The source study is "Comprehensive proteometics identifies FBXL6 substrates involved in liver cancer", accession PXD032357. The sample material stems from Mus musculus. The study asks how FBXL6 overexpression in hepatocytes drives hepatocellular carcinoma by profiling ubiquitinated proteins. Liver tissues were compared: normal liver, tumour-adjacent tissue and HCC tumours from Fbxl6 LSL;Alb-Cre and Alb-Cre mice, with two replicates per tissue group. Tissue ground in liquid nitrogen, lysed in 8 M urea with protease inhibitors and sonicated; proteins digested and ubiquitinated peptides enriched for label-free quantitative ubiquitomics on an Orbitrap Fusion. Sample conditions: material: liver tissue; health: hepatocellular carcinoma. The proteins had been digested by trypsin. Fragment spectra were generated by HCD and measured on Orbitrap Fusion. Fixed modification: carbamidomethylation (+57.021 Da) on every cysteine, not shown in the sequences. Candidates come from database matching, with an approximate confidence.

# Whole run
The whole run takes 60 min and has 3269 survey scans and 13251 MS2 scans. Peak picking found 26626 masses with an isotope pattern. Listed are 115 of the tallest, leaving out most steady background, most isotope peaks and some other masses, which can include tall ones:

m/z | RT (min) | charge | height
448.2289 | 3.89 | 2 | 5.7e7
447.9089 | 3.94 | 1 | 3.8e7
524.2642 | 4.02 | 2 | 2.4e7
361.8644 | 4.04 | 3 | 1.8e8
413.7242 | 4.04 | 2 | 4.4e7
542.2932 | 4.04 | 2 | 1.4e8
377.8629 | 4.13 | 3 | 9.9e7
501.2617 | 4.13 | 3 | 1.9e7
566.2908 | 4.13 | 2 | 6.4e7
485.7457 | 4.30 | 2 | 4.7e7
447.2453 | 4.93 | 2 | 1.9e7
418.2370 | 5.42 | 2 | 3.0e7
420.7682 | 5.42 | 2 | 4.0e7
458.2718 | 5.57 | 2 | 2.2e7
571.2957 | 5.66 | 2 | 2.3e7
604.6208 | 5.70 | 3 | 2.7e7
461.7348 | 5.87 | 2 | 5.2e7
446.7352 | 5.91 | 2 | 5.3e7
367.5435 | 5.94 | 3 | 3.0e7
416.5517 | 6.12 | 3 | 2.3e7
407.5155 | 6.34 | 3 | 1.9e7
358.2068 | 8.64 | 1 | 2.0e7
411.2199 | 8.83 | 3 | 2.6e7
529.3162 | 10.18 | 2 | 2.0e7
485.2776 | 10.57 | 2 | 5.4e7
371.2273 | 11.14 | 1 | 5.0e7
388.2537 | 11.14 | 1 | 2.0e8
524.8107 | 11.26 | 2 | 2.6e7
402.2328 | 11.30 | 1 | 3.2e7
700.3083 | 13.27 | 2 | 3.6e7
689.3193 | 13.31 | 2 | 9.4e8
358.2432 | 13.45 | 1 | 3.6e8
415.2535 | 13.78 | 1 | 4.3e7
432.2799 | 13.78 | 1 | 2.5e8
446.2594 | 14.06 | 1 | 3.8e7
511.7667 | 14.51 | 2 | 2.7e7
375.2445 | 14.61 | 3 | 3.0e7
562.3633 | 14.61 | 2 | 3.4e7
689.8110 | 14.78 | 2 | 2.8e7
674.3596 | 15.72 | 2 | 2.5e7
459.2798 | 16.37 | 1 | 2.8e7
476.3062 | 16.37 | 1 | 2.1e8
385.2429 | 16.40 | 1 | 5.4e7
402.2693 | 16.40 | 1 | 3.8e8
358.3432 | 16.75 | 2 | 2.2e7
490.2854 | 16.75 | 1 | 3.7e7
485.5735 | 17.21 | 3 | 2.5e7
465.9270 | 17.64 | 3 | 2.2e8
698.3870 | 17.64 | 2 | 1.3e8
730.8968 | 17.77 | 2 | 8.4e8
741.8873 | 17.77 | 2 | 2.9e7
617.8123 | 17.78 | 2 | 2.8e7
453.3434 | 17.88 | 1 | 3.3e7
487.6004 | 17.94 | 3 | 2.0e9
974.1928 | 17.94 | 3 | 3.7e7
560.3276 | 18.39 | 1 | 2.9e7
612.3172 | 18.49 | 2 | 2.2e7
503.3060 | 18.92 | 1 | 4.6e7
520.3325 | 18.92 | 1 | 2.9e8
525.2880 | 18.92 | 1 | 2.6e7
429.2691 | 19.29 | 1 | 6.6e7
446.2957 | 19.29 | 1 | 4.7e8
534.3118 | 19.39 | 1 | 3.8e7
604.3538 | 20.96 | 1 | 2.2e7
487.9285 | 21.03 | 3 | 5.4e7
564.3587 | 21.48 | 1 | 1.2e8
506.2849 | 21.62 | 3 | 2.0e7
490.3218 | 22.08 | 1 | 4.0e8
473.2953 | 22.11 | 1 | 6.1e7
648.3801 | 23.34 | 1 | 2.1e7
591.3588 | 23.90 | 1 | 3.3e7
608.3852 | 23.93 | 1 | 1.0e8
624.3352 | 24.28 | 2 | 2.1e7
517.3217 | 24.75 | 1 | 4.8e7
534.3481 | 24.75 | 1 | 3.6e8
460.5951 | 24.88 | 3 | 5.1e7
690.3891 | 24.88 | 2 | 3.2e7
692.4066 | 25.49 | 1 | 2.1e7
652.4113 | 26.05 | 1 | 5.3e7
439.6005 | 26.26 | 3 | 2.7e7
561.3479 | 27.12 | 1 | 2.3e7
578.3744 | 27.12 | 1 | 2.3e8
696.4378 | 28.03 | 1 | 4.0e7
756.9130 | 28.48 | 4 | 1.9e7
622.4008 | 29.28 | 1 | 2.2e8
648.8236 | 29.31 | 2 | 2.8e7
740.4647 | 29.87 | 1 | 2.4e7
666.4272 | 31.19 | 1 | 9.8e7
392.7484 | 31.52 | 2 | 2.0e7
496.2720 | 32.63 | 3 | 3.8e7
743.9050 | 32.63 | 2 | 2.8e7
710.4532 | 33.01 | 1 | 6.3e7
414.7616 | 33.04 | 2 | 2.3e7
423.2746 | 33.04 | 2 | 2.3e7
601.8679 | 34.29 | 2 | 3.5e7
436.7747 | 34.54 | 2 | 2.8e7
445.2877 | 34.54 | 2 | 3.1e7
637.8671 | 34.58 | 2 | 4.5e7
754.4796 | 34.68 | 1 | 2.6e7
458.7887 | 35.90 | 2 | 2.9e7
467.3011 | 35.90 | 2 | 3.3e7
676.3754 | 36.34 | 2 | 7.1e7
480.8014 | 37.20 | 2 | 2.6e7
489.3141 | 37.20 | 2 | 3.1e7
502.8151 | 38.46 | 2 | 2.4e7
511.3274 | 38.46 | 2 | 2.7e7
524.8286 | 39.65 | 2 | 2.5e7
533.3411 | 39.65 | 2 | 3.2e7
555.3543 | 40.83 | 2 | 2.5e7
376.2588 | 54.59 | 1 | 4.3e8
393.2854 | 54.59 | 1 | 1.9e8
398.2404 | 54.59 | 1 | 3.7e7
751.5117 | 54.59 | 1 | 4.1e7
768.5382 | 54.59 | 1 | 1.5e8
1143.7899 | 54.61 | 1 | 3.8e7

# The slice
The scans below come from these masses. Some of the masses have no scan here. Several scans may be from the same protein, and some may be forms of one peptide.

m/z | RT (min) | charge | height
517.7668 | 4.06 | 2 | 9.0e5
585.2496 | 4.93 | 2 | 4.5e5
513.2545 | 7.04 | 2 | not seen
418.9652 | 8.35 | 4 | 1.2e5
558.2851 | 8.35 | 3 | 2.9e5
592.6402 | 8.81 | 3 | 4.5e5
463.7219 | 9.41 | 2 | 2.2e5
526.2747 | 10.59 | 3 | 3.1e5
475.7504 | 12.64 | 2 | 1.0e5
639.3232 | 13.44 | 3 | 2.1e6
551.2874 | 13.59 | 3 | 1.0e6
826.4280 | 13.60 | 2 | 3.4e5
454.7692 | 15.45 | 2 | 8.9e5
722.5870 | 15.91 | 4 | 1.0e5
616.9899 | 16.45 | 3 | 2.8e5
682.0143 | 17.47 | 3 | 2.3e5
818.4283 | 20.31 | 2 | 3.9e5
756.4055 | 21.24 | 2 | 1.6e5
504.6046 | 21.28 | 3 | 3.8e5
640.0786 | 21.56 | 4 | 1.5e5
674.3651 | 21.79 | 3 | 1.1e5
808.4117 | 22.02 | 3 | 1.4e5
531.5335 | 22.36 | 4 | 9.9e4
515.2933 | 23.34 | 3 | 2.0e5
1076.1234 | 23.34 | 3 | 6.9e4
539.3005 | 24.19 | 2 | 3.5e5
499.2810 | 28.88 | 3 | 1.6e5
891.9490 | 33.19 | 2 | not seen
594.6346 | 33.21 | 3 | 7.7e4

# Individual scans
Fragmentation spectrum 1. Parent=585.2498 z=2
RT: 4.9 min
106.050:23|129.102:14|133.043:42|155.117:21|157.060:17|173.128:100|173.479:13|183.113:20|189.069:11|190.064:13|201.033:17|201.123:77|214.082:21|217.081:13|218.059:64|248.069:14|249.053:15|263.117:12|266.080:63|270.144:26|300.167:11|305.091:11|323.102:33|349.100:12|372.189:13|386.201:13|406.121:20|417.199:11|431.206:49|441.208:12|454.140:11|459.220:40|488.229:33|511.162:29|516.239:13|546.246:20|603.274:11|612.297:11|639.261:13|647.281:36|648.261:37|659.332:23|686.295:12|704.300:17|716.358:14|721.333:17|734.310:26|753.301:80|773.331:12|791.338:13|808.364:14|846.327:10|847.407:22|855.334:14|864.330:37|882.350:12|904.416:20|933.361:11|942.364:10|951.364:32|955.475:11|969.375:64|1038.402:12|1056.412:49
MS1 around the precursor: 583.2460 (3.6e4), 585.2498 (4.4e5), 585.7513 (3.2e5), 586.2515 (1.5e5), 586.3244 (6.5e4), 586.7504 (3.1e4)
Peaks accounted for:
y1: 106.050
y2: 266.080
y3: 323.102
y4: 454.140
y5: 511.162
y6: 753.301
y7: 882.350
y8: 969.375
y9: 1056.412
b2: 201.123
b4: 417.199
b5: 659.332
b6: 716.358
b7: 847.407
b8: 904.416
y2-H2O: 248.069
y3-H2O: 305.091
y7-H2O: 864.330
y8-H2O: 951.364
y9-H2O: 1038.402
b2-H2O: 183.113
b3-H2O: 270.144
a2: 173.128
internal-GM: 189.069
internal-GC-CO: 190.064
internal-SE: 217.081
internal-GC: 218.059
internal-K(+114.04)G: 300.167
internal-MGC: 349.100
internal-EK(+114.04): 372.189
internal-GMGC: 406.121
internal-K(+114.04)GM: 431.206
internal-SEK(+114.04)-H2O: 441.208
internal-SEK(+114.04): 459.220
internal-K(+114.04)GMG: 488.229
internal-SEK(+114.04)G: 516.239
imm(C(cam)): 133.043
Candidate peptides: {"LSSEK(+114.04)GMGCS": "secure"}
From: Poly(rC)-binding protein 1 (Pcbp1, P60335)

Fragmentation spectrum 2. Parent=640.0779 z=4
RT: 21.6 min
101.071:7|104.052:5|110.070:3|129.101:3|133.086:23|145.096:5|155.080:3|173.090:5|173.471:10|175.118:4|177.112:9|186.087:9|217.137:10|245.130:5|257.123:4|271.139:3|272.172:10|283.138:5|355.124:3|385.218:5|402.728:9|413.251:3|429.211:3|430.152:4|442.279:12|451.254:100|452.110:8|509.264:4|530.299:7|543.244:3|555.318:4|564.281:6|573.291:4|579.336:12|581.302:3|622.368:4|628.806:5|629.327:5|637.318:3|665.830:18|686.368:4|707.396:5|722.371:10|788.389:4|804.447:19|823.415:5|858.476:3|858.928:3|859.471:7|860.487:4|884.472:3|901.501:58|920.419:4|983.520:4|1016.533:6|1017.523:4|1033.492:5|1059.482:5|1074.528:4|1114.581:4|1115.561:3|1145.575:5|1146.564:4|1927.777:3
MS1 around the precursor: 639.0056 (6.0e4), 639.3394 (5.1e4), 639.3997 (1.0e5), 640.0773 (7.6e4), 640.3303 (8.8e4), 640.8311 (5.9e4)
Peaks accounted for:
y1: 175.118
y2: 272.172
y4: 442.279
y5: 579.336
y6: 707.396
y7: 804.447
y7²⁺: 402.728
y8: 901.501
y8²⁺: 451.254
y9: 1016.533
y10: 1145.575
y10²⁺: 573.291
y11²⁺: 637.318
y12²⁺: 665.830
y13²⁺: 722.371
y15²⁺: 823.415
y16²⁺: 858.928
b2: 173.090
b4: 429.211
b9: 983.520
b10: 1114.581
y8-NH3: 884.472
y10-H2O²⁺: 564.281
y11-NH3²⁺: 628.806
b2-H2O: 155.080
b3-H2O: 283.138
b6-H2O: 581.302
a2: 145.096
internal-QG: 186.087
internal-ML-CO: 217.137
internal-ML: 245.130
internal-QQ: 257.123
internal-K(+114.04)AA: 385.218
internal-GLK(+114.04): 413.251
imm(Q): 101.071
imm(M): 104.052
imm(H): 110.070
Candidate peptides: {"ATQQGLK(+114.04)AAMLGQEDPPQHGLPR": "secure"}
From: Fatty acid synthase (Fasn, P19096)

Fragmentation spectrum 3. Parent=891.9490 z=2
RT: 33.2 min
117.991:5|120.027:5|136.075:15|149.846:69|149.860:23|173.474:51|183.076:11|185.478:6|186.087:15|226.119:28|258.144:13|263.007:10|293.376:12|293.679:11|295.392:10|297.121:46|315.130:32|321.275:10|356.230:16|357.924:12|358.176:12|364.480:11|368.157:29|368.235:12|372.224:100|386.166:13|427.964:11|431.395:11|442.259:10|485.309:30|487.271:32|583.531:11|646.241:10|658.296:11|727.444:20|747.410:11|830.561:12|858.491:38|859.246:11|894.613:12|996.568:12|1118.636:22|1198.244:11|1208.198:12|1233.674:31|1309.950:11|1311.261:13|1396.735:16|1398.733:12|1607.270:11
Peaks accounted for:
y3: 372.224
y4: 485.309
y5: 727.444
y6: 858.491
y8: 1118.636
y9: 1233.674
y10: 1396.735
b3: 315.130
b4: 386.166
y2-NH3: 258.144
b2-H2O: 183.076
b3-H2O: 297.121
b4-H2O: 368.157
b6-H2O: 646.241
internal-AN: 186.087
internal-PQ: 226.119
internal-K(+114.04)L: 356.230
internal-IMK(+114.04): 487.271
imm(Y): 136.075
Candidate peptides: {"EANAYDFIMK(+114.04)LPQK with an M+1 precursor": "secure"}
From: Phosphatidylcholine translocator ABCB4 (Abcb4, P21440)

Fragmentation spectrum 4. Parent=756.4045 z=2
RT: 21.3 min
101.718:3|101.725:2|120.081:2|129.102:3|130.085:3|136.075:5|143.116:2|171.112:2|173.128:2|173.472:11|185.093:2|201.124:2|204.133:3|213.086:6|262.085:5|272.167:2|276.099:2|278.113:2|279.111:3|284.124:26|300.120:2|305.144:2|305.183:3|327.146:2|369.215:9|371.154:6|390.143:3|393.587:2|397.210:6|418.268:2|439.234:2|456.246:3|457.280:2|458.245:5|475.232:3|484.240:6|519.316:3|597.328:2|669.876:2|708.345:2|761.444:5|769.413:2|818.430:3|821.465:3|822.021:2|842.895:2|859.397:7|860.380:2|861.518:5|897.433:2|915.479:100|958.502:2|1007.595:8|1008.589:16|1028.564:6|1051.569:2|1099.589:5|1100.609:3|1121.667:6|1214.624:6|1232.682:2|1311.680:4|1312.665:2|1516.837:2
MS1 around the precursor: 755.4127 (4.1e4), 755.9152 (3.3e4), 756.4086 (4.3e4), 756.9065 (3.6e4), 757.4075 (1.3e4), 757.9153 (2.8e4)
Peaks accounted for:
y6: 818.430
y7: 915.479
y7²⁺: 458.245
y8: 1028.564
y9: 1099.589
y10: 1214.624
y11: 1311.680
b2: 201.124
b5: 484.240
b6: 597.328
a2: 173.128
a5: 456.246
internal-SP: 185.093
internal-PD: 213.086
internal-PDA: 284.124
internal-SPD: 300.120
internal-SPDA: 371.154
internal-PDAI: 397.210
Candidate peptides: {"LSPDAIPGK(+114.04)WASR": "secure"}
From: Fatty acid synthase (Fasn, P19096)

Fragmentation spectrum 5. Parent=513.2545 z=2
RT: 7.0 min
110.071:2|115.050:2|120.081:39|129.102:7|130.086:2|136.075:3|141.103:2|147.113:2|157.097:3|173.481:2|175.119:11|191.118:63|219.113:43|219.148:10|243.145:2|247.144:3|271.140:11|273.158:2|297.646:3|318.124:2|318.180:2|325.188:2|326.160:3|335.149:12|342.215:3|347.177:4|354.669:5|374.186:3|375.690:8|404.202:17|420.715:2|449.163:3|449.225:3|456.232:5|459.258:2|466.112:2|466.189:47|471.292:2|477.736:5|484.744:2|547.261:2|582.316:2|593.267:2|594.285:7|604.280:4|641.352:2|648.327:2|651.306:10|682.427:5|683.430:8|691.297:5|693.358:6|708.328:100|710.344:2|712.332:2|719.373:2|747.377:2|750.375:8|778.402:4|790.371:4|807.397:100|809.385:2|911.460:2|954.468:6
Peaks accounted for:
y1: 175.119
y2: 335.149
y3: 466.189
y4: 708.328
y4²⁺: 354.669
y5: 807.397
y5²⁺: 404.202
y6: 954.468
y6²⁺: 477.736
b2: 219.113
b3: 318.180
y2-NH3: 318.124
y3-NH3: 449.163
y4-NH3: 691.297
y5-NH3: 790.371
a2: 191.118
internal-FV-CO: 219.148
internal-FV: 247.144
internal-VK(+114.04): 342.215
internal-K(+114.04)M: 374.186
imm(F): 120.081
Candidate peptides: {"AFVK(+114.04)MCR": "secure"}
From: Hsc70-interacting protein (St13, Q99L47)

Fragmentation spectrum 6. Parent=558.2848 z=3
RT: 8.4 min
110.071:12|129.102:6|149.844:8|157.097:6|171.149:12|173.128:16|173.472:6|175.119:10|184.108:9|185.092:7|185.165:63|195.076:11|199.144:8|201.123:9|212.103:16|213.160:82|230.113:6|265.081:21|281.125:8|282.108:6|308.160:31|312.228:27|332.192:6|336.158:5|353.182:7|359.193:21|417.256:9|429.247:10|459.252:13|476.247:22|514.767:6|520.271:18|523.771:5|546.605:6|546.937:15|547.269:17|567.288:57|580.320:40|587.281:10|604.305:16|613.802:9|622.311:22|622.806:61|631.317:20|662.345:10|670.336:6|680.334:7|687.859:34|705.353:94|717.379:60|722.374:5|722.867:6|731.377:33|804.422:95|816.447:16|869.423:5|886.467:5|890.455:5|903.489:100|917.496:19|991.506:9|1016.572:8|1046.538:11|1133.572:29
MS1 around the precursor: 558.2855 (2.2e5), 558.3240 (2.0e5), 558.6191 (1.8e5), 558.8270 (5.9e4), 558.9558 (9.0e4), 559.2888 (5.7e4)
Peaks accounted for:
y1: 175.119
y2: 417.256
y3: 580.320
y4: 717.379
y4²⁺: 359.193
y5: 816.447
y6: 917.496
y6²⁺: 459.252
y7: 1046.538
y7²⁺: 523.771
y8: 1133.572
y8²⁺: 567.288
y9²⁺: 631.317
y10²⁺: 687.859
y11²⁺: 731.377
y12³⁺: 520.271
b2: 212.103
b10²⁺: 547.269
y7-H2O²⁺: 514.767
y9-H2O²⁺: 622.311
y9-NH3²⁺: 622.806
y11-H2O²⁺: 722.374
y11-NH3²⁺: 722.867
b2-NH3: 195.076
b3-H2O: 281.125
b3-NH3: 282.108
a2: 184.108
internal-PS-CO: 157.097
internal-SL-CO: 173.128
internal-PS: 185.092
internal-SL: 201.123
imm(H): 110.071
Candidate peptides: {"NPSLQSETVHYK(+114.04)R": "secure"}
From: E3 ubiquitin-protein ligase MGRN1 (Mgrn1, Q9D074)

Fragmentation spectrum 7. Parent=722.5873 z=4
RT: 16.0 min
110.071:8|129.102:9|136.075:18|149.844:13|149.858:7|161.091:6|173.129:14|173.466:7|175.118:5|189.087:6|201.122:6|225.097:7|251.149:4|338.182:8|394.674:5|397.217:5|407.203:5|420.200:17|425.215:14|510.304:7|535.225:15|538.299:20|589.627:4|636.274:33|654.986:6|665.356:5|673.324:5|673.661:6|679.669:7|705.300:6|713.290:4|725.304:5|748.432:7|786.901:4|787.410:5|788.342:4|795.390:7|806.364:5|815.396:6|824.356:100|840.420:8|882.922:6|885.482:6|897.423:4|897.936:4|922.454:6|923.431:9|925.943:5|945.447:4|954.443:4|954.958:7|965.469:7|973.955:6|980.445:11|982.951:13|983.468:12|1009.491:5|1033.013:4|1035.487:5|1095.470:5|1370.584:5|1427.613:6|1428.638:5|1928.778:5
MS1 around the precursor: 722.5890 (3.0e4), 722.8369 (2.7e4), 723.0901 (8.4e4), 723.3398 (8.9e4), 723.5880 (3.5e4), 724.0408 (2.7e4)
Peaks accounted for:
y1: 175.118
y3: 420.200
y4: 535.225
y5: 636.274
y7: 824.356
y8: 923.431
y9: 980.445
y10: 1095.470
b2: 201.122
b4: 425.215
b5: 538.299
b7: 748.432
b8: 885.482
b13²⁺: 786.901
b14²⁺: 815.396
b16²⁺: 954.443
b17²⁺: 982.951
y6-H2O: 705.300
b4-H2O: 407.203
b16-H2O²⁺: 945.447
b17-H2O²⁺: 973.955
a2: 173.129
a4: 397.217
a5: 510.304
internal-TS-CO: 161.091
internal-TS: 189.087
internal-SH: 225.097
internal-HL: 251.149
internal-LSH: 338.182
imm(H): 110.071
imm(Y): 136.075
b13²⁺ isotope: 787.410
Candidate peptides: {"SLSHLPLHSNK(+114.04)EDGYDGVTSTDNMR": "secure"}
From: Transmembrane protein 106B (Tmem106b, Q80X71)

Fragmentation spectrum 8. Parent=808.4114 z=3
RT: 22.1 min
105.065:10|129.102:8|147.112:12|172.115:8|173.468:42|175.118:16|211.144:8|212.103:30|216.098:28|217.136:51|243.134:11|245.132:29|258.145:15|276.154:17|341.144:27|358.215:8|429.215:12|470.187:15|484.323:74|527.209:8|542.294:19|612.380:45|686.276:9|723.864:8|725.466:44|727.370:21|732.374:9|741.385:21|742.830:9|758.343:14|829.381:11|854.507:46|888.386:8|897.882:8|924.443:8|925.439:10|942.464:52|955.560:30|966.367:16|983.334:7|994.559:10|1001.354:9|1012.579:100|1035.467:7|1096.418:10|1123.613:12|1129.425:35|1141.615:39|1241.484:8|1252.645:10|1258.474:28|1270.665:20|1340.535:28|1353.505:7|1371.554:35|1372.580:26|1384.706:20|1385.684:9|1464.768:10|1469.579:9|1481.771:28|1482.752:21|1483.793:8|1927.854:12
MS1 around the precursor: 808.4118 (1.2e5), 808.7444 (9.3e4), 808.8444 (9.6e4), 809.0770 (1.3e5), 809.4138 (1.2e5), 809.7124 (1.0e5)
Peaks accounted for:
y1: 175.118
y4: 484.323
y5: 612.380
y6: 725.466
y7: 854.507
y8: 955.560
y9: 1012.579
y10: 1141.615
y11: 1270.665
y12: 1384.706
y13: 1481.771
y13²⁺: 741.385
b2: 216.098
b6: 758.343
b7: 829.381
b8: 942.464
y9-H2O: 994.559
y10-H2O: 1123.613
y11-H2O: 1252.645
y13-H2O²⁺: 732.374
b8-H2O: 924.443
b8-NH3: 925.439
internal-LP: 211.144
internal-PN: 212.103
internal-EL: 243.134
internal-PNE: 341.144
internal-PNEE: 470.187
internal-PNEEG: 527.209
internal-K(+114.04)DAL: 542.294
Candidate peptides: {"SQGQK(+114.04)DALPNEEGTELQPIVR": "secure"}
From: Choline transporter-like protein 3 (Slc44a3, Q921V7)

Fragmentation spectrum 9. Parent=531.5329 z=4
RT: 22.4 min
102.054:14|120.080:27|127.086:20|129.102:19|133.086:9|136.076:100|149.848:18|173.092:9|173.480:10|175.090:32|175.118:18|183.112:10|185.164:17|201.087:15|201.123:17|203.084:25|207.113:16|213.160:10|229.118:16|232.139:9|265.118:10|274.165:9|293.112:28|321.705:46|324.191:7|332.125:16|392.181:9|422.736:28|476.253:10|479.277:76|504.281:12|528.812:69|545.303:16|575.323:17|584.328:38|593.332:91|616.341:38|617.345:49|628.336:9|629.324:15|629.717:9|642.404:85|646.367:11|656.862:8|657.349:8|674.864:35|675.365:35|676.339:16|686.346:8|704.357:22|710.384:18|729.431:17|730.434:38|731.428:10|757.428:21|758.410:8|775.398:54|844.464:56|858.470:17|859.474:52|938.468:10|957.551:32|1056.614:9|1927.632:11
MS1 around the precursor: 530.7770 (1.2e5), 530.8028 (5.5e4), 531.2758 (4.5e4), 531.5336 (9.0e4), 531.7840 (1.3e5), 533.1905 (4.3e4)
Peaks accounted for:
y1: 175.118
y4: 642.404
y4²⁺: 321.705
y5: 757.428
y6: 844.464
y6²⁺: 422.736
y7: 957.551
y7²⁺: 479.277
y8: 1056.614
y8²⁺: 528.812
y9²⁺: 593.332
y10²⁺: 674.864
y11²⁺: 710.384
b4: 504.281
b5: 575.323
b6: 704.357
b7: 775.398
b8: 938.468
y9-H2O²⁺: 584.328
b6-H2O: 686.346
internal-AE-CO: 173.092
internal-LS-H2O: 183.112
internal-VL-CO: 185.164
internal-AE: 201.087
internal-LS: 201.123
internal-VL: 213.160
internal-EV: 229.118
internal-YE-CO: 265.118
internal-YE: 293.112
internal-YEV: 392.181
imm(E): 102.054
imm(F): 120.080
imm(Y): 136.076
y10²⁺ isotope: 675.365
Candidate peptides: {"FKEVAEAYEVLSDPK(+114.04)KR": "uncertain", "FKEVAEAYEVLSDPKK(+114.04)R": "uncertain"}
The doubt is over which residue is modified.
From: DnaJ homolog subfamily B member 4 (Dnajb4, Q9D832)

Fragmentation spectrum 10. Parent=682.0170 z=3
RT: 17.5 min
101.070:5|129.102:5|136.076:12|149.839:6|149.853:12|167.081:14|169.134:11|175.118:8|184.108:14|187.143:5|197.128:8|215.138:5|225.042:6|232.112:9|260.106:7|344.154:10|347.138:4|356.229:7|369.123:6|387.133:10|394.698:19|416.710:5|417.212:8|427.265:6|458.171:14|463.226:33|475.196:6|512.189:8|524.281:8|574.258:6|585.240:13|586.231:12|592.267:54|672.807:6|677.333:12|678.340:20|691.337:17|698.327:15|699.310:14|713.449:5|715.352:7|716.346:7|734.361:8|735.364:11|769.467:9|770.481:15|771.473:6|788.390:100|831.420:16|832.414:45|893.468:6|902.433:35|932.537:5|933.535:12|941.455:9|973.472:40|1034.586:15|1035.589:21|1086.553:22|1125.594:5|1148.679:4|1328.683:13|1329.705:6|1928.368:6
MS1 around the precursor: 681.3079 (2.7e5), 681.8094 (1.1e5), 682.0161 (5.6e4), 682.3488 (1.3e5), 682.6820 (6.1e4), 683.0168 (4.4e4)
Peaks accounted for:
y1: 175.118
y5: 463.226
y6: 592.267
y7: 691.337
y8: 788.390
y8²⁺: 394.698
y9: 902.433
y10: 973.472
y11: 1086.553
y12: 1328.683
b2: 260.106
b3: 347.138
b5: 475.196
b7: 716.346
y6-H2O: 574.258
b4-NH3: 387.133
b5-NH3: 458.171
b6-H2O: 585.240
b6-NH3: 586.231
b7-H2O: 698.327
b7-NH3: 699.310
b8-NH3: 941.455
a1: 101.070
internal-PV-CO: 169.134
internal-PV: 197.128
internal-SGAQ: 344.154
internal-IK(+114.04): 356.229
internal-K(+114.04)IA: 427.265
Candidate peptides: {"QMSGAQIK(+114.04)IANPVEGSSGR": "probable"}
From: Poly(rC)-binding protein 1 (Pcbp1, P60335)

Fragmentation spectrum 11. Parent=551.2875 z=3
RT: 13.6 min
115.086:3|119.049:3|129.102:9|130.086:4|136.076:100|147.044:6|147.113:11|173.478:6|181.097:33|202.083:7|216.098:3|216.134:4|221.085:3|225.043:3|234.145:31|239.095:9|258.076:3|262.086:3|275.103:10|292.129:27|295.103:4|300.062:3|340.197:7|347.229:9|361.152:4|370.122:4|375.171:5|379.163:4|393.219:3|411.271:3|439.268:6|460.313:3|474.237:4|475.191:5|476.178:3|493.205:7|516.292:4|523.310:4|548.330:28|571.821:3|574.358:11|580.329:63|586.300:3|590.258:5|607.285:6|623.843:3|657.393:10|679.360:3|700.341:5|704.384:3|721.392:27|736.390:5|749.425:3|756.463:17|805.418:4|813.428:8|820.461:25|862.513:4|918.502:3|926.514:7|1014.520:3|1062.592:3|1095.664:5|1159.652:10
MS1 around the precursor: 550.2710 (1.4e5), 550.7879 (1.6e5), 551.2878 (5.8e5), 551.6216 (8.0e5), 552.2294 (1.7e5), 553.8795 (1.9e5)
Peaks accounted for:
y1: 147.113
y2: 234.145
y3: 347.229
y4: 460.313
y5: 574.358
y6: 721.392
y7: 820.461
y8: 1062.592
y9: 1159.652
y9²⁺: 580.329
b2: 292.129
b3: 379.163
b4: 493.205
b5: 590.258
y1-H2O: 129.102
y1-NH3: 130.086
y2-H2O: 216.134
y6-CH4SO: 657.393
y7-CH4SO: 756.463
y9-CH4SO²⁺: 548.330
y9-NH3²⁺: 571.821
y12-NH3²⁺: 736.390
b2-NH3: 275.103
b3-H2O: 361.152
b4-H2O: 475.191
b4-NH3: 476.178
internal-SN: 202.083
internal-QS: 216.098
internal-M(+15.99)N: 262.086
internal-PK(+114.04): 340.197
internal-M(+15.99)NL: 375.171
internal-PK(+114.04)V: 439.268
internal-VM(+15.99)NL: 474.237
internal-PK(+114.04)VM(+15.99): 586.300
internal-PK(+114.04)VM(+15.99)N: 700.341
internal-PK(+114.04)VM(+15.99)NL: 813.428
imm(Y): 136.076
Candidate peptides: {"YQSNPK(+114.04)VM(+15.99)NLISK": "secure"}
From: Hsc70-interacting protein (St13, Q99L47)

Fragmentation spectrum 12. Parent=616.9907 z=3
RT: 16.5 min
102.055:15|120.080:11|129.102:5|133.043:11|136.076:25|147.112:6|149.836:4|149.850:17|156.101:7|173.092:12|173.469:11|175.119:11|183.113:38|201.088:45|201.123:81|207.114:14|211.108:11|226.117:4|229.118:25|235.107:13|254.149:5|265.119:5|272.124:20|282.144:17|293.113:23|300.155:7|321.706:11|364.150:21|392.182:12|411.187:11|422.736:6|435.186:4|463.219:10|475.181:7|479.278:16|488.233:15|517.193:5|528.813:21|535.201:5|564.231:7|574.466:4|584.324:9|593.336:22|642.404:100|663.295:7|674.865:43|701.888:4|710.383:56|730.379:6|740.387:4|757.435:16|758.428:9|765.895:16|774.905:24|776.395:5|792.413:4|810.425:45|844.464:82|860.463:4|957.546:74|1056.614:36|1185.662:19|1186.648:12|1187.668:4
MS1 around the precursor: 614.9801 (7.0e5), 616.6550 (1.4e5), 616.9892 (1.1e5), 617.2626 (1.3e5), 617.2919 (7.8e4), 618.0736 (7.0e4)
Peaks accounted for:
y1: 175.119
y4: 642.404
y4²⁺: 321.706
y5: 757.435
y6: 844.464
y6²⁺: 422.736
y7: 957.546
y7²⁺: 479.278
y8: 1056.614
y8²⁺: 528.813
y9: 1185.662
y9²⁺: 593.336
y10²⁺: 674.865
y11²⁺: 710.383
y12²⁺: 774.905
y13²⁺: 810.425
b2: 229.118
b3: 300.155
b6: 663.295
y9-H2O²⁺: 584.324
y12-H2O²⁺: 765.895
b2-H2O: 211.108
b3-H2O: 282.144
b4-H2O: 411.187
a1: 102.055
a2: 201.123
internal-AE-CO: 173.092
internal-AE: 201.088
internal-AY-CO: 207.114
internal-AY: 235.107
internal-YE-CO: 265.119
internal-AEA: 272.124
internal-YE: 293.113
internal-EAY: 364.150
internal-YEV: 392.182
internal-AEAY: 435.186
internal-AYEV: 463.219
imm(Y): 136.076
Candidate peptides: {"EVAEAYEVLSDPK(+114.04)KR with an M+1 precursor": "uncertain", "EVAEAYEVLSDPKK(+114.04)R with an M+1 precursor": "uncertain"}
The doubt is over which residue is modified.
From: DnaJ homolog subfamily B member 4 (Dnajb4, Q9D832)

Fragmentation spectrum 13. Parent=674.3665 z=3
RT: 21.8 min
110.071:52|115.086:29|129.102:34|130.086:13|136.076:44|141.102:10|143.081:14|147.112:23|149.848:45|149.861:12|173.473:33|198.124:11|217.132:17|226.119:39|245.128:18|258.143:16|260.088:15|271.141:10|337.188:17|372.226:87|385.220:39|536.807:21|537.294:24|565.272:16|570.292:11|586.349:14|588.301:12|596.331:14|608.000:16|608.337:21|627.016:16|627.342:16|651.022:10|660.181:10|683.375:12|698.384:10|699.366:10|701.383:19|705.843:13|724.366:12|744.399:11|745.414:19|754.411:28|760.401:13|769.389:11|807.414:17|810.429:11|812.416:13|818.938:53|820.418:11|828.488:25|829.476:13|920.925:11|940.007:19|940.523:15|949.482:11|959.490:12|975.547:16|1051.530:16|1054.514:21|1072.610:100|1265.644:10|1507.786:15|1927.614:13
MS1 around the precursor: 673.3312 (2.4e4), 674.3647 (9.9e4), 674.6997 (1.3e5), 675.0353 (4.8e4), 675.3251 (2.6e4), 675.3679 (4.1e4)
Peaks accounted for:
y1: 147.112
y3: 372.226
y5: 586.349
y7: 828.488
y8: 975.547
y9: 1072.610
y9²⁺: 536.807
y13²⁺: 754.411
y14²⁺: 818.938
y15²⁺: 940.007
b2: 143.081
b3: 385.220
b7: 812.416
b8: 949.482
y1-H2O: 129.102
y1-NH3: 130.086
y2-NH3: 258.143
y6-NH3: 698.384
y10-H2O²⁺: 596.331
y13-H2O²⁺: 745.414
y14-NH3²⁺: 810.429
b10-H2O²⁺: 588.301
a2: 115.086
internal-PQ-CO: 198.124
internal-PF-CO: 217.132
internal-PQ: 226.119
internal-PF: 245.128
internal-PFIETL: 701.383
imm(H): 110.071
Candidate peptides: {"AAK(+114.04)EANIHPFIETLPQK": "secure"}
From: Phosphatidylcholine translocator ABCB4 (Abcb4, P21440)

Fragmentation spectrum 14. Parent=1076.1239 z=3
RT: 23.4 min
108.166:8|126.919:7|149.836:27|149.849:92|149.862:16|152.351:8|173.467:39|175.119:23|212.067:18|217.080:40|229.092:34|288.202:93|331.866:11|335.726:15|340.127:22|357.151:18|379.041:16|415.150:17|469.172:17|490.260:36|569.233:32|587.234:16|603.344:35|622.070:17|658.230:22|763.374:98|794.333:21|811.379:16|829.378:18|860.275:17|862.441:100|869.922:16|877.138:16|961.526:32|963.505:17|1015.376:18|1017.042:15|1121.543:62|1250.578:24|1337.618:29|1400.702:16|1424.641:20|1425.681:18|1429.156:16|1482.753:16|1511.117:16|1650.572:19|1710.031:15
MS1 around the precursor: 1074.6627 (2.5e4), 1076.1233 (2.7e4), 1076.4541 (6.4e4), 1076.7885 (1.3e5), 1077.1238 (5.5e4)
Peaks accounted for:
y1: 175.119
y2: 288.202
y4: 490.260
y5: 603.344
y6: 763.374
y7: 862.441
y9: 1121.543
y10: 1250.578
y11: 1337.618
y12: 1424.641
b2: 229.092
b3: 357.151
b5: 587.234
b6: 829.378
b2-NH3: 212.067
b3-NH3: 340.127
b4-NH3: 469.172
b5-H2O: 569.233
internal-SE: 217.080
internal-PSDDEN: 658.230
Candidate peptides: {"NNQETK(+114.04)PSDDENSDNSSECVVCLSDLR": "secure"}
From: E3 ubiquitin-protein ligase MGRN1 (Mgrn1, Q9D074)

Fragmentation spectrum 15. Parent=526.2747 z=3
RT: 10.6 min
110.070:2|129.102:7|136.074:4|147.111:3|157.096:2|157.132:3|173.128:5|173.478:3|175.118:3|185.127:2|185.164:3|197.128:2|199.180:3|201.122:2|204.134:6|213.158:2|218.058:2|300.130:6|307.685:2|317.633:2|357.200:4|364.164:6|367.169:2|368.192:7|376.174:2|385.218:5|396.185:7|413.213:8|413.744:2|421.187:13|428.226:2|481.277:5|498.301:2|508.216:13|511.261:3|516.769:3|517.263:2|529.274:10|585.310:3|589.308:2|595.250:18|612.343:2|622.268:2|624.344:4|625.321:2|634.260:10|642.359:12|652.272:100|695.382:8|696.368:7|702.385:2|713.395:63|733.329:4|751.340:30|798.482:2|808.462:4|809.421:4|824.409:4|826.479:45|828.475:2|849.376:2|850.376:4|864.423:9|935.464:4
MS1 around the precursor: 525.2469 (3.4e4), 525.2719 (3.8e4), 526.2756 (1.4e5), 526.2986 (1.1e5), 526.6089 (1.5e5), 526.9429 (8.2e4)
Peaks accounted for:
y1: 147.111
y2: 204.134
y3: 364.164
y4: 421.187
y5: 508.216
y6: 595.250
y7: 652.272
y8: 751.340
y8²⁺: 376.174
y9: 864.423
y10: 935.464
b3: 428.226
b4: 529.274
b5: 642.359
b6: 713.395
b6²⁺: 357.200
b7: 826.479
b7²⁺: 413.744
y1-H2O: 129.102
y7-H2O: 634.260
y7-H2O²⁺: 317.633
y8-H2O: 733.329
y8-H2O²⁺: 367.169
b4-H2O: 511.261
b5-H2O: 624.344
b6-H2O: 695.382
b6-NH3: 696.368
b7-H2O: 808.462
a7: 798.482
internal-VG: 157.096
internal-LA-CO: 157.132
internal-LA: 185.127
internal-LV-CO: 185.164
internal-LV: 213.158
internal-GC: 218.058
Candidate peptides: {"K(+114.04)GQTLALVGSSGCGK": "secure"}
From: Phosphatidylcholine translocator ABCB4 (Abcb4, P21440) (or a close relative)

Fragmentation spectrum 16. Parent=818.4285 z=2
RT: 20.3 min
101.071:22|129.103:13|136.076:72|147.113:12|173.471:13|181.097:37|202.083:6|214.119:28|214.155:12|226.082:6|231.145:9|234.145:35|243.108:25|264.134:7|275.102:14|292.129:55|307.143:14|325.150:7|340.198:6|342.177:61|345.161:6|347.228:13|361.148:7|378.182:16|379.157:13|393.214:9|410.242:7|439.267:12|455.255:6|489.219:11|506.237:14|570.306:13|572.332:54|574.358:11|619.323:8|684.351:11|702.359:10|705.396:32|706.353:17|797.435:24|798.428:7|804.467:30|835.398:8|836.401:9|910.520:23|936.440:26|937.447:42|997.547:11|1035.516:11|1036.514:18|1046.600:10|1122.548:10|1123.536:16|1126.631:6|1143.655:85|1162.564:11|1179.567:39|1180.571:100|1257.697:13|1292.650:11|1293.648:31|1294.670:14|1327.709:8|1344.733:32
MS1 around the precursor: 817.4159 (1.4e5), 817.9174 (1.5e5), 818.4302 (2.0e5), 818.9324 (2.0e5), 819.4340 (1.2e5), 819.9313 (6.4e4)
Relative to scan 11, the neutral mass is about 16.00 Da lighter. The peaks in common include that scan's b2, b3, y1, y2, y3 and y5. Shifted by that mass, divided by the ion's charge: scan 11's y6 to 705.396, y7 to 804.467, y8 to 1046.600, y9 to 1143.655, y9²⁺ to 572.332.
Peaks accounted for:
y1: 147.113
y2: 234.145
y3: 347.228
y5: 574.358
y6: 705.396
y7: 804.467
y8: 1046.600
y9: 1143.655
y9²⁺: 572.332
y10: 1257.697
y11: 1344.733
b2: 292.129
b3: 379.157
y1-H2O: 129.103
y9-NH3: 1126.631
y11-NH3: 1327.709
b2-NH3: 275.102
b3-H2O: 361.148
a2: 264.134
internal-VMN: 345.161
internal-PK(+114.04)V: 439.267
internal-PK(+114.04)VM: 570.306
internal-PK(+114.04)VMN: 684.351
internal-PK(+114.04)VMNL: 797.435
imm(Q): 101.071
imm(Y): 136.076
Candidate peptides: {"YQSNPK(+114.04)VMNLISK": "secure"}
From: Hsc70-interacting protein (St13, Q99L47)

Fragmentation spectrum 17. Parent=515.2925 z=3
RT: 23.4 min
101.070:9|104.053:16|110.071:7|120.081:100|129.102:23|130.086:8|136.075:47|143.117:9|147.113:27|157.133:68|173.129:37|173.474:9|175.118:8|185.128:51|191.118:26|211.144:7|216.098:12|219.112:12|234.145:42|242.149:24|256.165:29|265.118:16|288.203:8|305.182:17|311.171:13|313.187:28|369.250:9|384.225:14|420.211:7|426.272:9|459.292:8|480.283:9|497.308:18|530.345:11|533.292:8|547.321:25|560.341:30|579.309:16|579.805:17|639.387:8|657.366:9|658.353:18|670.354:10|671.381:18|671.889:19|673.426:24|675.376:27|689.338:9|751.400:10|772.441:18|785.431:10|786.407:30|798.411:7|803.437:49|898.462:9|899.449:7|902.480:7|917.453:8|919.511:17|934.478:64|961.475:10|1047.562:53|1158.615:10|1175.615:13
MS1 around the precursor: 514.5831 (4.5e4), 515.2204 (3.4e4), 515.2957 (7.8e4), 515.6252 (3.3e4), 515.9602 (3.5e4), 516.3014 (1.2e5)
Peaks accounted for:
y1: 147.113
y2: 234.145
y3: 305.182
y4: 547.321
y5: 675.376
y6: 803.437
y7: 934.478
y8: 1047.562
y9: 1175.615
b2: 185.128
b3: 256.165
b4: 369.250
b5: 497.308
y1-H2O: 129.102
y1-NH3: 130.086
y5-H2O: 657.366
y5-NH3: 658.353
y6-H2O: 785.431
y6-NH3: 786.407
y7-NH3: 917.453
y9-H2O²⁺: 579.309
y9-NH3²⁺: 579.805
b5-NH3: 480.283
a2: 157.133
internal-LQ: 242.149
internal-ALQ: 313.187
internal-AALQ: 384.225
internal-ALQL: 426.272
imm(Q): 101.070
imm(M): 104.053
Candidate peptides: {"LAALQLMQQK(+114.04)ASK": "secure"}
From: Clustered mitochondria protein homolog (Cluh, Q5SW19)

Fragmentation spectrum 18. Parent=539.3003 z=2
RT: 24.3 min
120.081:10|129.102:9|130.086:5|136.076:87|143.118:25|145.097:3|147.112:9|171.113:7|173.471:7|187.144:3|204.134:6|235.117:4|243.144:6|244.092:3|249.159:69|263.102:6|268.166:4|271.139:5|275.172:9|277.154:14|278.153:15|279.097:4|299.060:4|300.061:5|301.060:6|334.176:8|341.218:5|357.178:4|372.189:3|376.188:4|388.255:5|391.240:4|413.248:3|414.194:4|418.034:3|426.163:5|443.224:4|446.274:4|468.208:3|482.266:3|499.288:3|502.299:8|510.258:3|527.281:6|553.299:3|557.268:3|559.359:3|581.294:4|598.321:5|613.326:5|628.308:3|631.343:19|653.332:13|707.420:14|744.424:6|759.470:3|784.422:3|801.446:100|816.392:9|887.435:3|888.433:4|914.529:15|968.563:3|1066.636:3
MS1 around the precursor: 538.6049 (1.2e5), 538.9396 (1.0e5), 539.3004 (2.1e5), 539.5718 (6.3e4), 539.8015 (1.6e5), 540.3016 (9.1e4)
Peaks accounted for:
y1: 147.112
y2: 204.134
y3: 275.172
y4: 388.255
y5: 502.299
y6: 631.343
y7: 744.424
y8: 801.446
y9: 914.529
b2: 277.154
b3: 334.176
y1-H2O: 129.102
y1-NH3: 130.086
y6-H2O: 613.326
y8-NH3: 784.422
a2: 249.159
internal-LG-CO: 143.118
internal-LG: 171.113
internal-EN: 244.092
internal-IEN: 357.178
imm(Y): 136.076
Candidate peptides: {"YLGIENLAGK": "secure"}
From: Urocanate hydratase (Uroc1, Q8VC12)

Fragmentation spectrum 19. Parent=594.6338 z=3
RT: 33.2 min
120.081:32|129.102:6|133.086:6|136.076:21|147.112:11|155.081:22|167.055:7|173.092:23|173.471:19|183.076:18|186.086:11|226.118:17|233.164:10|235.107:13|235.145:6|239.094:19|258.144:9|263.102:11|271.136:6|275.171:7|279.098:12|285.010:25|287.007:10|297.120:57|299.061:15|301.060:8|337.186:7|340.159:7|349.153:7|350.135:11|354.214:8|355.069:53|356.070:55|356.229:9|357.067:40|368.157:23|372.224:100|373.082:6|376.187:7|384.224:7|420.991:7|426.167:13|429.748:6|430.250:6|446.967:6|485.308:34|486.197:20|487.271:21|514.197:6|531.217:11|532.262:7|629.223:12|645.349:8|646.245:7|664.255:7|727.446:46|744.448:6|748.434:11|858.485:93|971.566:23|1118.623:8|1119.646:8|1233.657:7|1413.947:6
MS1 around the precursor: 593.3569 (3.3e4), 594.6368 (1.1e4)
Peaks accounted for:
y1: 147.112
y2: 275.171
y3: 372.224
y4: 485.308
y5: 727.446
y6: 858.485
y6²⁺: 429.748
y7: 971.566
y8: 1118.623
y9: 1233.657
b6: 664.255
y1-H2O: 129.102
y2-NH3: 258.144
y3-H2O: 354.214
b2-H2O: 183.076
b3-H2O: 297.120
b4-H2O: 368.157
b5-H2O: 531.217
b6-H2O: 646.245
a2: 173.092
internal-AN: 186.086
internal-PQ: 226.118
internal-AY: 235.107
internal-DF: 263.102
internal-YD: 279.098
internal-NAY: 349.153
internal-AYD: 350.135
internal-K(+114.04)L: 356.229
internal-DFI: 376.187
internal-YDF: 426.167
internal-IMK(+114.04): 487.271
imm(F): 120.081
imm(Y): 136.076
y6²⁺ isotope: 430.250
Candidate peptides: {"EANAYDFIMK(+114.04)LPQK": "secure"}
From: Phosphatidylcholine translocator ABCB4 (Abcb4, P21440)

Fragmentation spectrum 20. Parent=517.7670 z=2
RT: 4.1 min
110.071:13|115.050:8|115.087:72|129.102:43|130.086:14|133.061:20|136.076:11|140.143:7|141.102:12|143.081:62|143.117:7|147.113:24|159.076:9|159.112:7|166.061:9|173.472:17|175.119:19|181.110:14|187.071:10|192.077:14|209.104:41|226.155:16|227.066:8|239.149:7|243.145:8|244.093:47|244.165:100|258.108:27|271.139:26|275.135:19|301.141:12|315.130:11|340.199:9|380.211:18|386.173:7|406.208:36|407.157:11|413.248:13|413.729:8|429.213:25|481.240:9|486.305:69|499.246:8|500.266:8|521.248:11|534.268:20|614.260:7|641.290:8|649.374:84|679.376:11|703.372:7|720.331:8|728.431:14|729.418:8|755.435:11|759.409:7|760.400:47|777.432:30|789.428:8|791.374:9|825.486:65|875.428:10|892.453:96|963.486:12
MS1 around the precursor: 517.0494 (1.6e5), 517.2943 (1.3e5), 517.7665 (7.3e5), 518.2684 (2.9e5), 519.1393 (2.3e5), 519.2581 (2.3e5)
Peaks accounted for:
y1: 147.113
y2: 244.165
y3: 486.305
y4: 649.374
y5: 777.432
y6: 892.453
y7: 963.486
b2: 143.081
b3: 258.108
b4: 386.173
b6: 791.374
y1-H2O: 129.102
y1-NH3: 130.086
y2-H2O: 226.155
y5-NH3: 760.400
y6-NH3: 875.428
a2: 115.087
internal-AD-CO: 159.076
internal-AD: 187.071
internal-DQ: 244.093
internal-ADQ: 315.130
internal-K(+114.04)P: 340.199
internal-YK(+114.04): 406.208
internal-DQY: 407.157
internal-QYK(+114.04): 534.268
imm(Y): 136.076
Candidate peptides: {"AADQYK(+114.04)PK": "secure"}
From: Fatty acid synthase (Fasn, P19096)

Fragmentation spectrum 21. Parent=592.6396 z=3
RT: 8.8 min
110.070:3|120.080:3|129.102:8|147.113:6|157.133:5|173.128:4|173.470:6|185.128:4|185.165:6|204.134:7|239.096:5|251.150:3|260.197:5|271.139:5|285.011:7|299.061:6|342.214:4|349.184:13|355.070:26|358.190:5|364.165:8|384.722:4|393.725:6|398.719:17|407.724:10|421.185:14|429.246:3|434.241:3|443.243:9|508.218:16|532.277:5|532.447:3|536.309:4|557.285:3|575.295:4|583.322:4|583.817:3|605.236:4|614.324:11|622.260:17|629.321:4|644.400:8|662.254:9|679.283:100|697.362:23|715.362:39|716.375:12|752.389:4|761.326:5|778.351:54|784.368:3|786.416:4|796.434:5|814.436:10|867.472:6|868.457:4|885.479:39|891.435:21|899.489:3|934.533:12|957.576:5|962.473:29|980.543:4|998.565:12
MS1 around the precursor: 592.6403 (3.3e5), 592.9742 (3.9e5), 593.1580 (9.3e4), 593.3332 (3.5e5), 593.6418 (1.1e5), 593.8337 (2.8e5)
Peaks accounted for:
y1: 147.113
y2: 204.134
y3: 364.165
y4: 421.185
y5: 508.218
y6: 622.260
y7: 679.283
y8: 778.351
y9: 891.435
y10: 962.473
b2: 342.214
b3: 429.246
b5: 614.324
b6²⁺: 358.190
b7: 814.436
b7²⁺: 407.724
b8: 885.479
b8²⁺: 443.243
b9: 998.565
y1-H2O: 129.102
y6-NH3: 605.236
y7-NH3: 662.254
y8-NH3: 761.326
b6-H2O: 697.362
b6-H2O²⁺: 349.184
b7-H2O: 796.434
b7-H2O²⁺: 398.719
b8-H2O: 867.472
b8-NH3: 868.457
b8-H2O²⁺: 434.241
b9-H2O: 980.543
internal-AL-CO: 157.133
internal-AL: 185.128
internal-VGN: 271.139
Candidate peptides: {"VK(+114.04)SGQTVALVGNSGCGK": "secure"}
From: Phosphatidylcholine translocator ABCB4 (Abcb4, P21440) (or a close relative)

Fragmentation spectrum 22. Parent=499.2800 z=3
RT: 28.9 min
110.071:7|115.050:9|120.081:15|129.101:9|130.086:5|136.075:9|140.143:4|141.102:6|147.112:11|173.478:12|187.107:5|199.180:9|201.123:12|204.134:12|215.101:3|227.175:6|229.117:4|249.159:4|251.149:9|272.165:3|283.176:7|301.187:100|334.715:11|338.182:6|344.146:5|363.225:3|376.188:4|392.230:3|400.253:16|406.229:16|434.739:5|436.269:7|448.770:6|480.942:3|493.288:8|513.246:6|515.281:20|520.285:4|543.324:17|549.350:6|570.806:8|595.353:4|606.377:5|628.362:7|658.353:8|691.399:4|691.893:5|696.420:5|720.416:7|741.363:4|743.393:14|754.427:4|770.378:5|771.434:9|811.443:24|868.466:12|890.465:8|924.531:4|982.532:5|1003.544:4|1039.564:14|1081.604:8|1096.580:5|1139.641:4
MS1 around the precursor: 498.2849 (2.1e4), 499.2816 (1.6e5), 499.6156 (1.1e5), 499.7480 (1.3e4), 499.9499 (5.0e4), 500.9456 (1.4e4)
Peaks accounted for:
y1: 147.112
y2: 204.134
y3: 301.187
y4: 400.253
y5: 515.281
y6: 628.362
y7: 743.393
y8: 890.465
y9: 1003.544
y10²⁺: 570.806
b3: 493.288
b4: 606.377
b6: 868.466
b6²⁺: 434.739
b8: 1096.580
y1-H2O: 129.101
y1-NH3: 130.086
y2-NH3: 187.107
y3-H2O: 283.176
internal-DI-CO: 201.123
internal-DV: 215.101
internal-DI: 229.117
internal-IH: 251.149
internal-DID: 344.146
internal-LFD: 376.188
internal-HLFD: 513.246
imm(H): 110.071
imm(F): 120.081
Candidate peptides: {"K(+114.04)IHLFDIDVPGK": "secure"}
From: Omega-amidase NIT2 (Nit2, Q9JHW2)

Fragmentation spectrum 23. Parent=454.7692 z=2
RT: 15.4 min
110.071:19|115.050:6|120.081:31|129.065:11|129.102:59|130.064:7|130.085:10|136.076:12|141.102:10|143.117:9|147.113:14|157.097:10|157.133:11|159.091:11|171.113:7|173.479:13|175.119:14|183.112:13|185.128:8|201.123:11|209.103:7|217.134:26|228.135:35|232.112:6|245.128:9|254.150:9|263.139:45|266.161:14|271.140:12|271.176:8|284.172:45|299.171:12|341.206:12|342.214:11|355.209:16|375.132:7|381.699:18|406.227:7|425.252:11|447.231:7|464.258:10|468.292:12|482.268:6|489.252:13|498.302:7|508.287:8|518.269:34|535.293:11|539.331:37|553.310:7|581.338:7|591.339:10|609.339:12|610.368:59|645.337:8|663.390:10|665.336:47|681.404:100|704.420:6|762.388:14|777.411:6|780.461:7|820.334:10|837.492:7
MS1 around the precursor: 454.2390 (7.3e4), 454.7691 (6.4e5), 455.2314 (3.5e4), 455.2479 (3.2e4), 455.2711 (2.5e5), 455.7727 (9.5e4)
Peaks accounted for:
y1: 147.113
y2: 284.172
y4: 468.292
y5: 539.331
y1-H2O: 129.102
y1-NH3: 130.085
y2-H2O: 266.161
a3: 342.214
imm(H): 110.071
Candidate peptides: {"QIQAALHK": "uncertain", "QLQAALHK": "uncertain"}
Mass alone cannot separate the I and L versions.
From: RIMS-binding protein 3 (Rimbp3, Q3V0F0)

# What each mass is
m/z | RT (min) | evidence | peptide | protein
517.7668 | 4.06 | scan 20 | AADQYK(+114.04)PK | Fasn
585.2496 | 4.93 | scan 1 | LSSEK(+114.04)GMGCS | Pcbp1
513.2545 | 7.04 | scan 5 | AFVK(+114.04)MCR | St13
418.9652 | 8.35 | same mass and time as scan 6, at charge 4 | NPSLQSETVHYK(+114.04)R | Mgrn1
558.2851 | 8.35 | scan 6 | NPSLQSETVHYK(+114.04)R | Mgrn1
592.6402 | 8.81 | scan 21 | VK(+114.04)SGQTVALVGNSGCGK | Abcb4 (or a close relative)
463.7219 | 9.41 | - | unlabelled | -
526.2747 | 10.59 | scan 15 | K(+114.04)GQTLALVGSSGCGK | Abcb4 (or a close relative)
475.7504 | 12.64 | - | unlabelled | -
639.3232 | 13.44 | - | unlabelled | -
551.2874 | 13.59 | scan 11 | YQSNPK(+114.04)VM(+15.99)NLISK | St13
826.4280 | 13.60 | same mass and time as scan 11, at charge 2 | YQSNPK(+114.04)VM(+15.99)NLISK | St13
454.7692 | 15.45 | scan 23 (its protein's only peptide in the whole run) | QIQAALHK (I or L uncertain) | Rimbp3 (rests on one peptide)
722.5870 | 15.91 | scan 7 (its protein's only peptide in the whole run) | SLSHLPLHSNK(+114.04)EDGYDGVTSTDNMR | Tmem106b (rests on one peptide)
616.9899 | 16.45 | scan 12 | EVAEAYEVLSDPK(+114.04)KR with an M+1 precursor (site uncertain) | Dnajb4
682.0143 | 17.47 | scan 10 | QMSGAQIK(+114.04)IANPVEGSSGR | Pcbp1
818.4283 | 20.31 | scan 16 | YQSNPK(+114.04)VMNLISK | St13
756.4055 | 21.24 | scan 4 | LSPDAIPGK(+114.04)WASR | Fasn
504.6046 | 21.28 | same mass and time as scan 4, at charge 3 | LSPDAIPGK(+114.04)WASR | Fasn
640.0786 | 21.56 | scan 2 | ATQQGLK(+114.04)AAMLGQEDPPQHGLPR | Fasn
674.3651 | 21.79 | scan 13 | AAK(+114.04)EANIHPFIETLPQK | Abcb4
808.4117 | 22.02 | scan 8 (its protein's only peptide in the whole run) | SQGQK(+114.04)DALPNEEGTELQPIVR | Slc44a3 (rests on one peptide)
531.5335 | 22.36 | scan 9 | FKEVAEAYEVLSDPK(+114.04)KR (site uncertain) | Dnajb4
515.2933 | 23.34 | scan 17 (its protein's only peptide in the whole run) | LAALQLMQQK(+114.04)ASK | Cluh (rests on one peptide)
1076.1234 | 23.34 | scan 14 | NNQETK(+114.04)PSDDENSDNSSECVVCLSDLR | Mgrn1
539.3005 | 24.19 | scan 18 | YLGIENLAGK | Uroc1
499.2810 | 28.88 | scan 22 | K(+114.04)IHLFDIDVPGK | Nit2
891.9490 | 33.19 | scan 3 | EANAYDFIMK(+114.04)LPQK with an M+1 precursor | Abcb4
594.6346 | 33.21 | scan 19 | EANAYDFIMK(+114.04)LPQK | Abcb4

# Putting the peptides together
- Scans 1 and 10: 2 peptides of Poly(rC)-binding protein 1 (Pcbp1, P60335). These scans cover residues 307-325 and 347-356 of its 356 residues.
- Scans 2, 4 and 20: 3 peptides of Fatty acid synthase (Fasn, P19096). These scans cover residues 1153-1175, 1576-1588 and 2422-2429 of its 2504 residues.
- Scans 3, 13, 15, 19 and 21: 4 peptides of Phosphatidylcholine translocator ABCB4 (Abcb4, P21440). These scans cover residues 416-432, 505-518, 1058-1072 and 1144-1160 of its 1276 residues. 2 of the peptides could also come from a close relative.
- Scans 5, 11 and 16: 2 peptides of Hsc70-interacting protein (St13, Q99L47). These scans cover residues 11-17 and 350-362 of its 371 residues.
- Scans 6 and 14: 2 peptides of E3 ubiquitin-protein ligase MGRN1 (Mgrn1, Q9D074). These scans cover residues 153-165 and 260-286 of its 532 residues.
- Scans 9 and 12: 2 peptides of DnaJ homolog subfamily B member 4 (Dnajb4, Q9D832). These scans cover residues 45-61 of its 337 residues.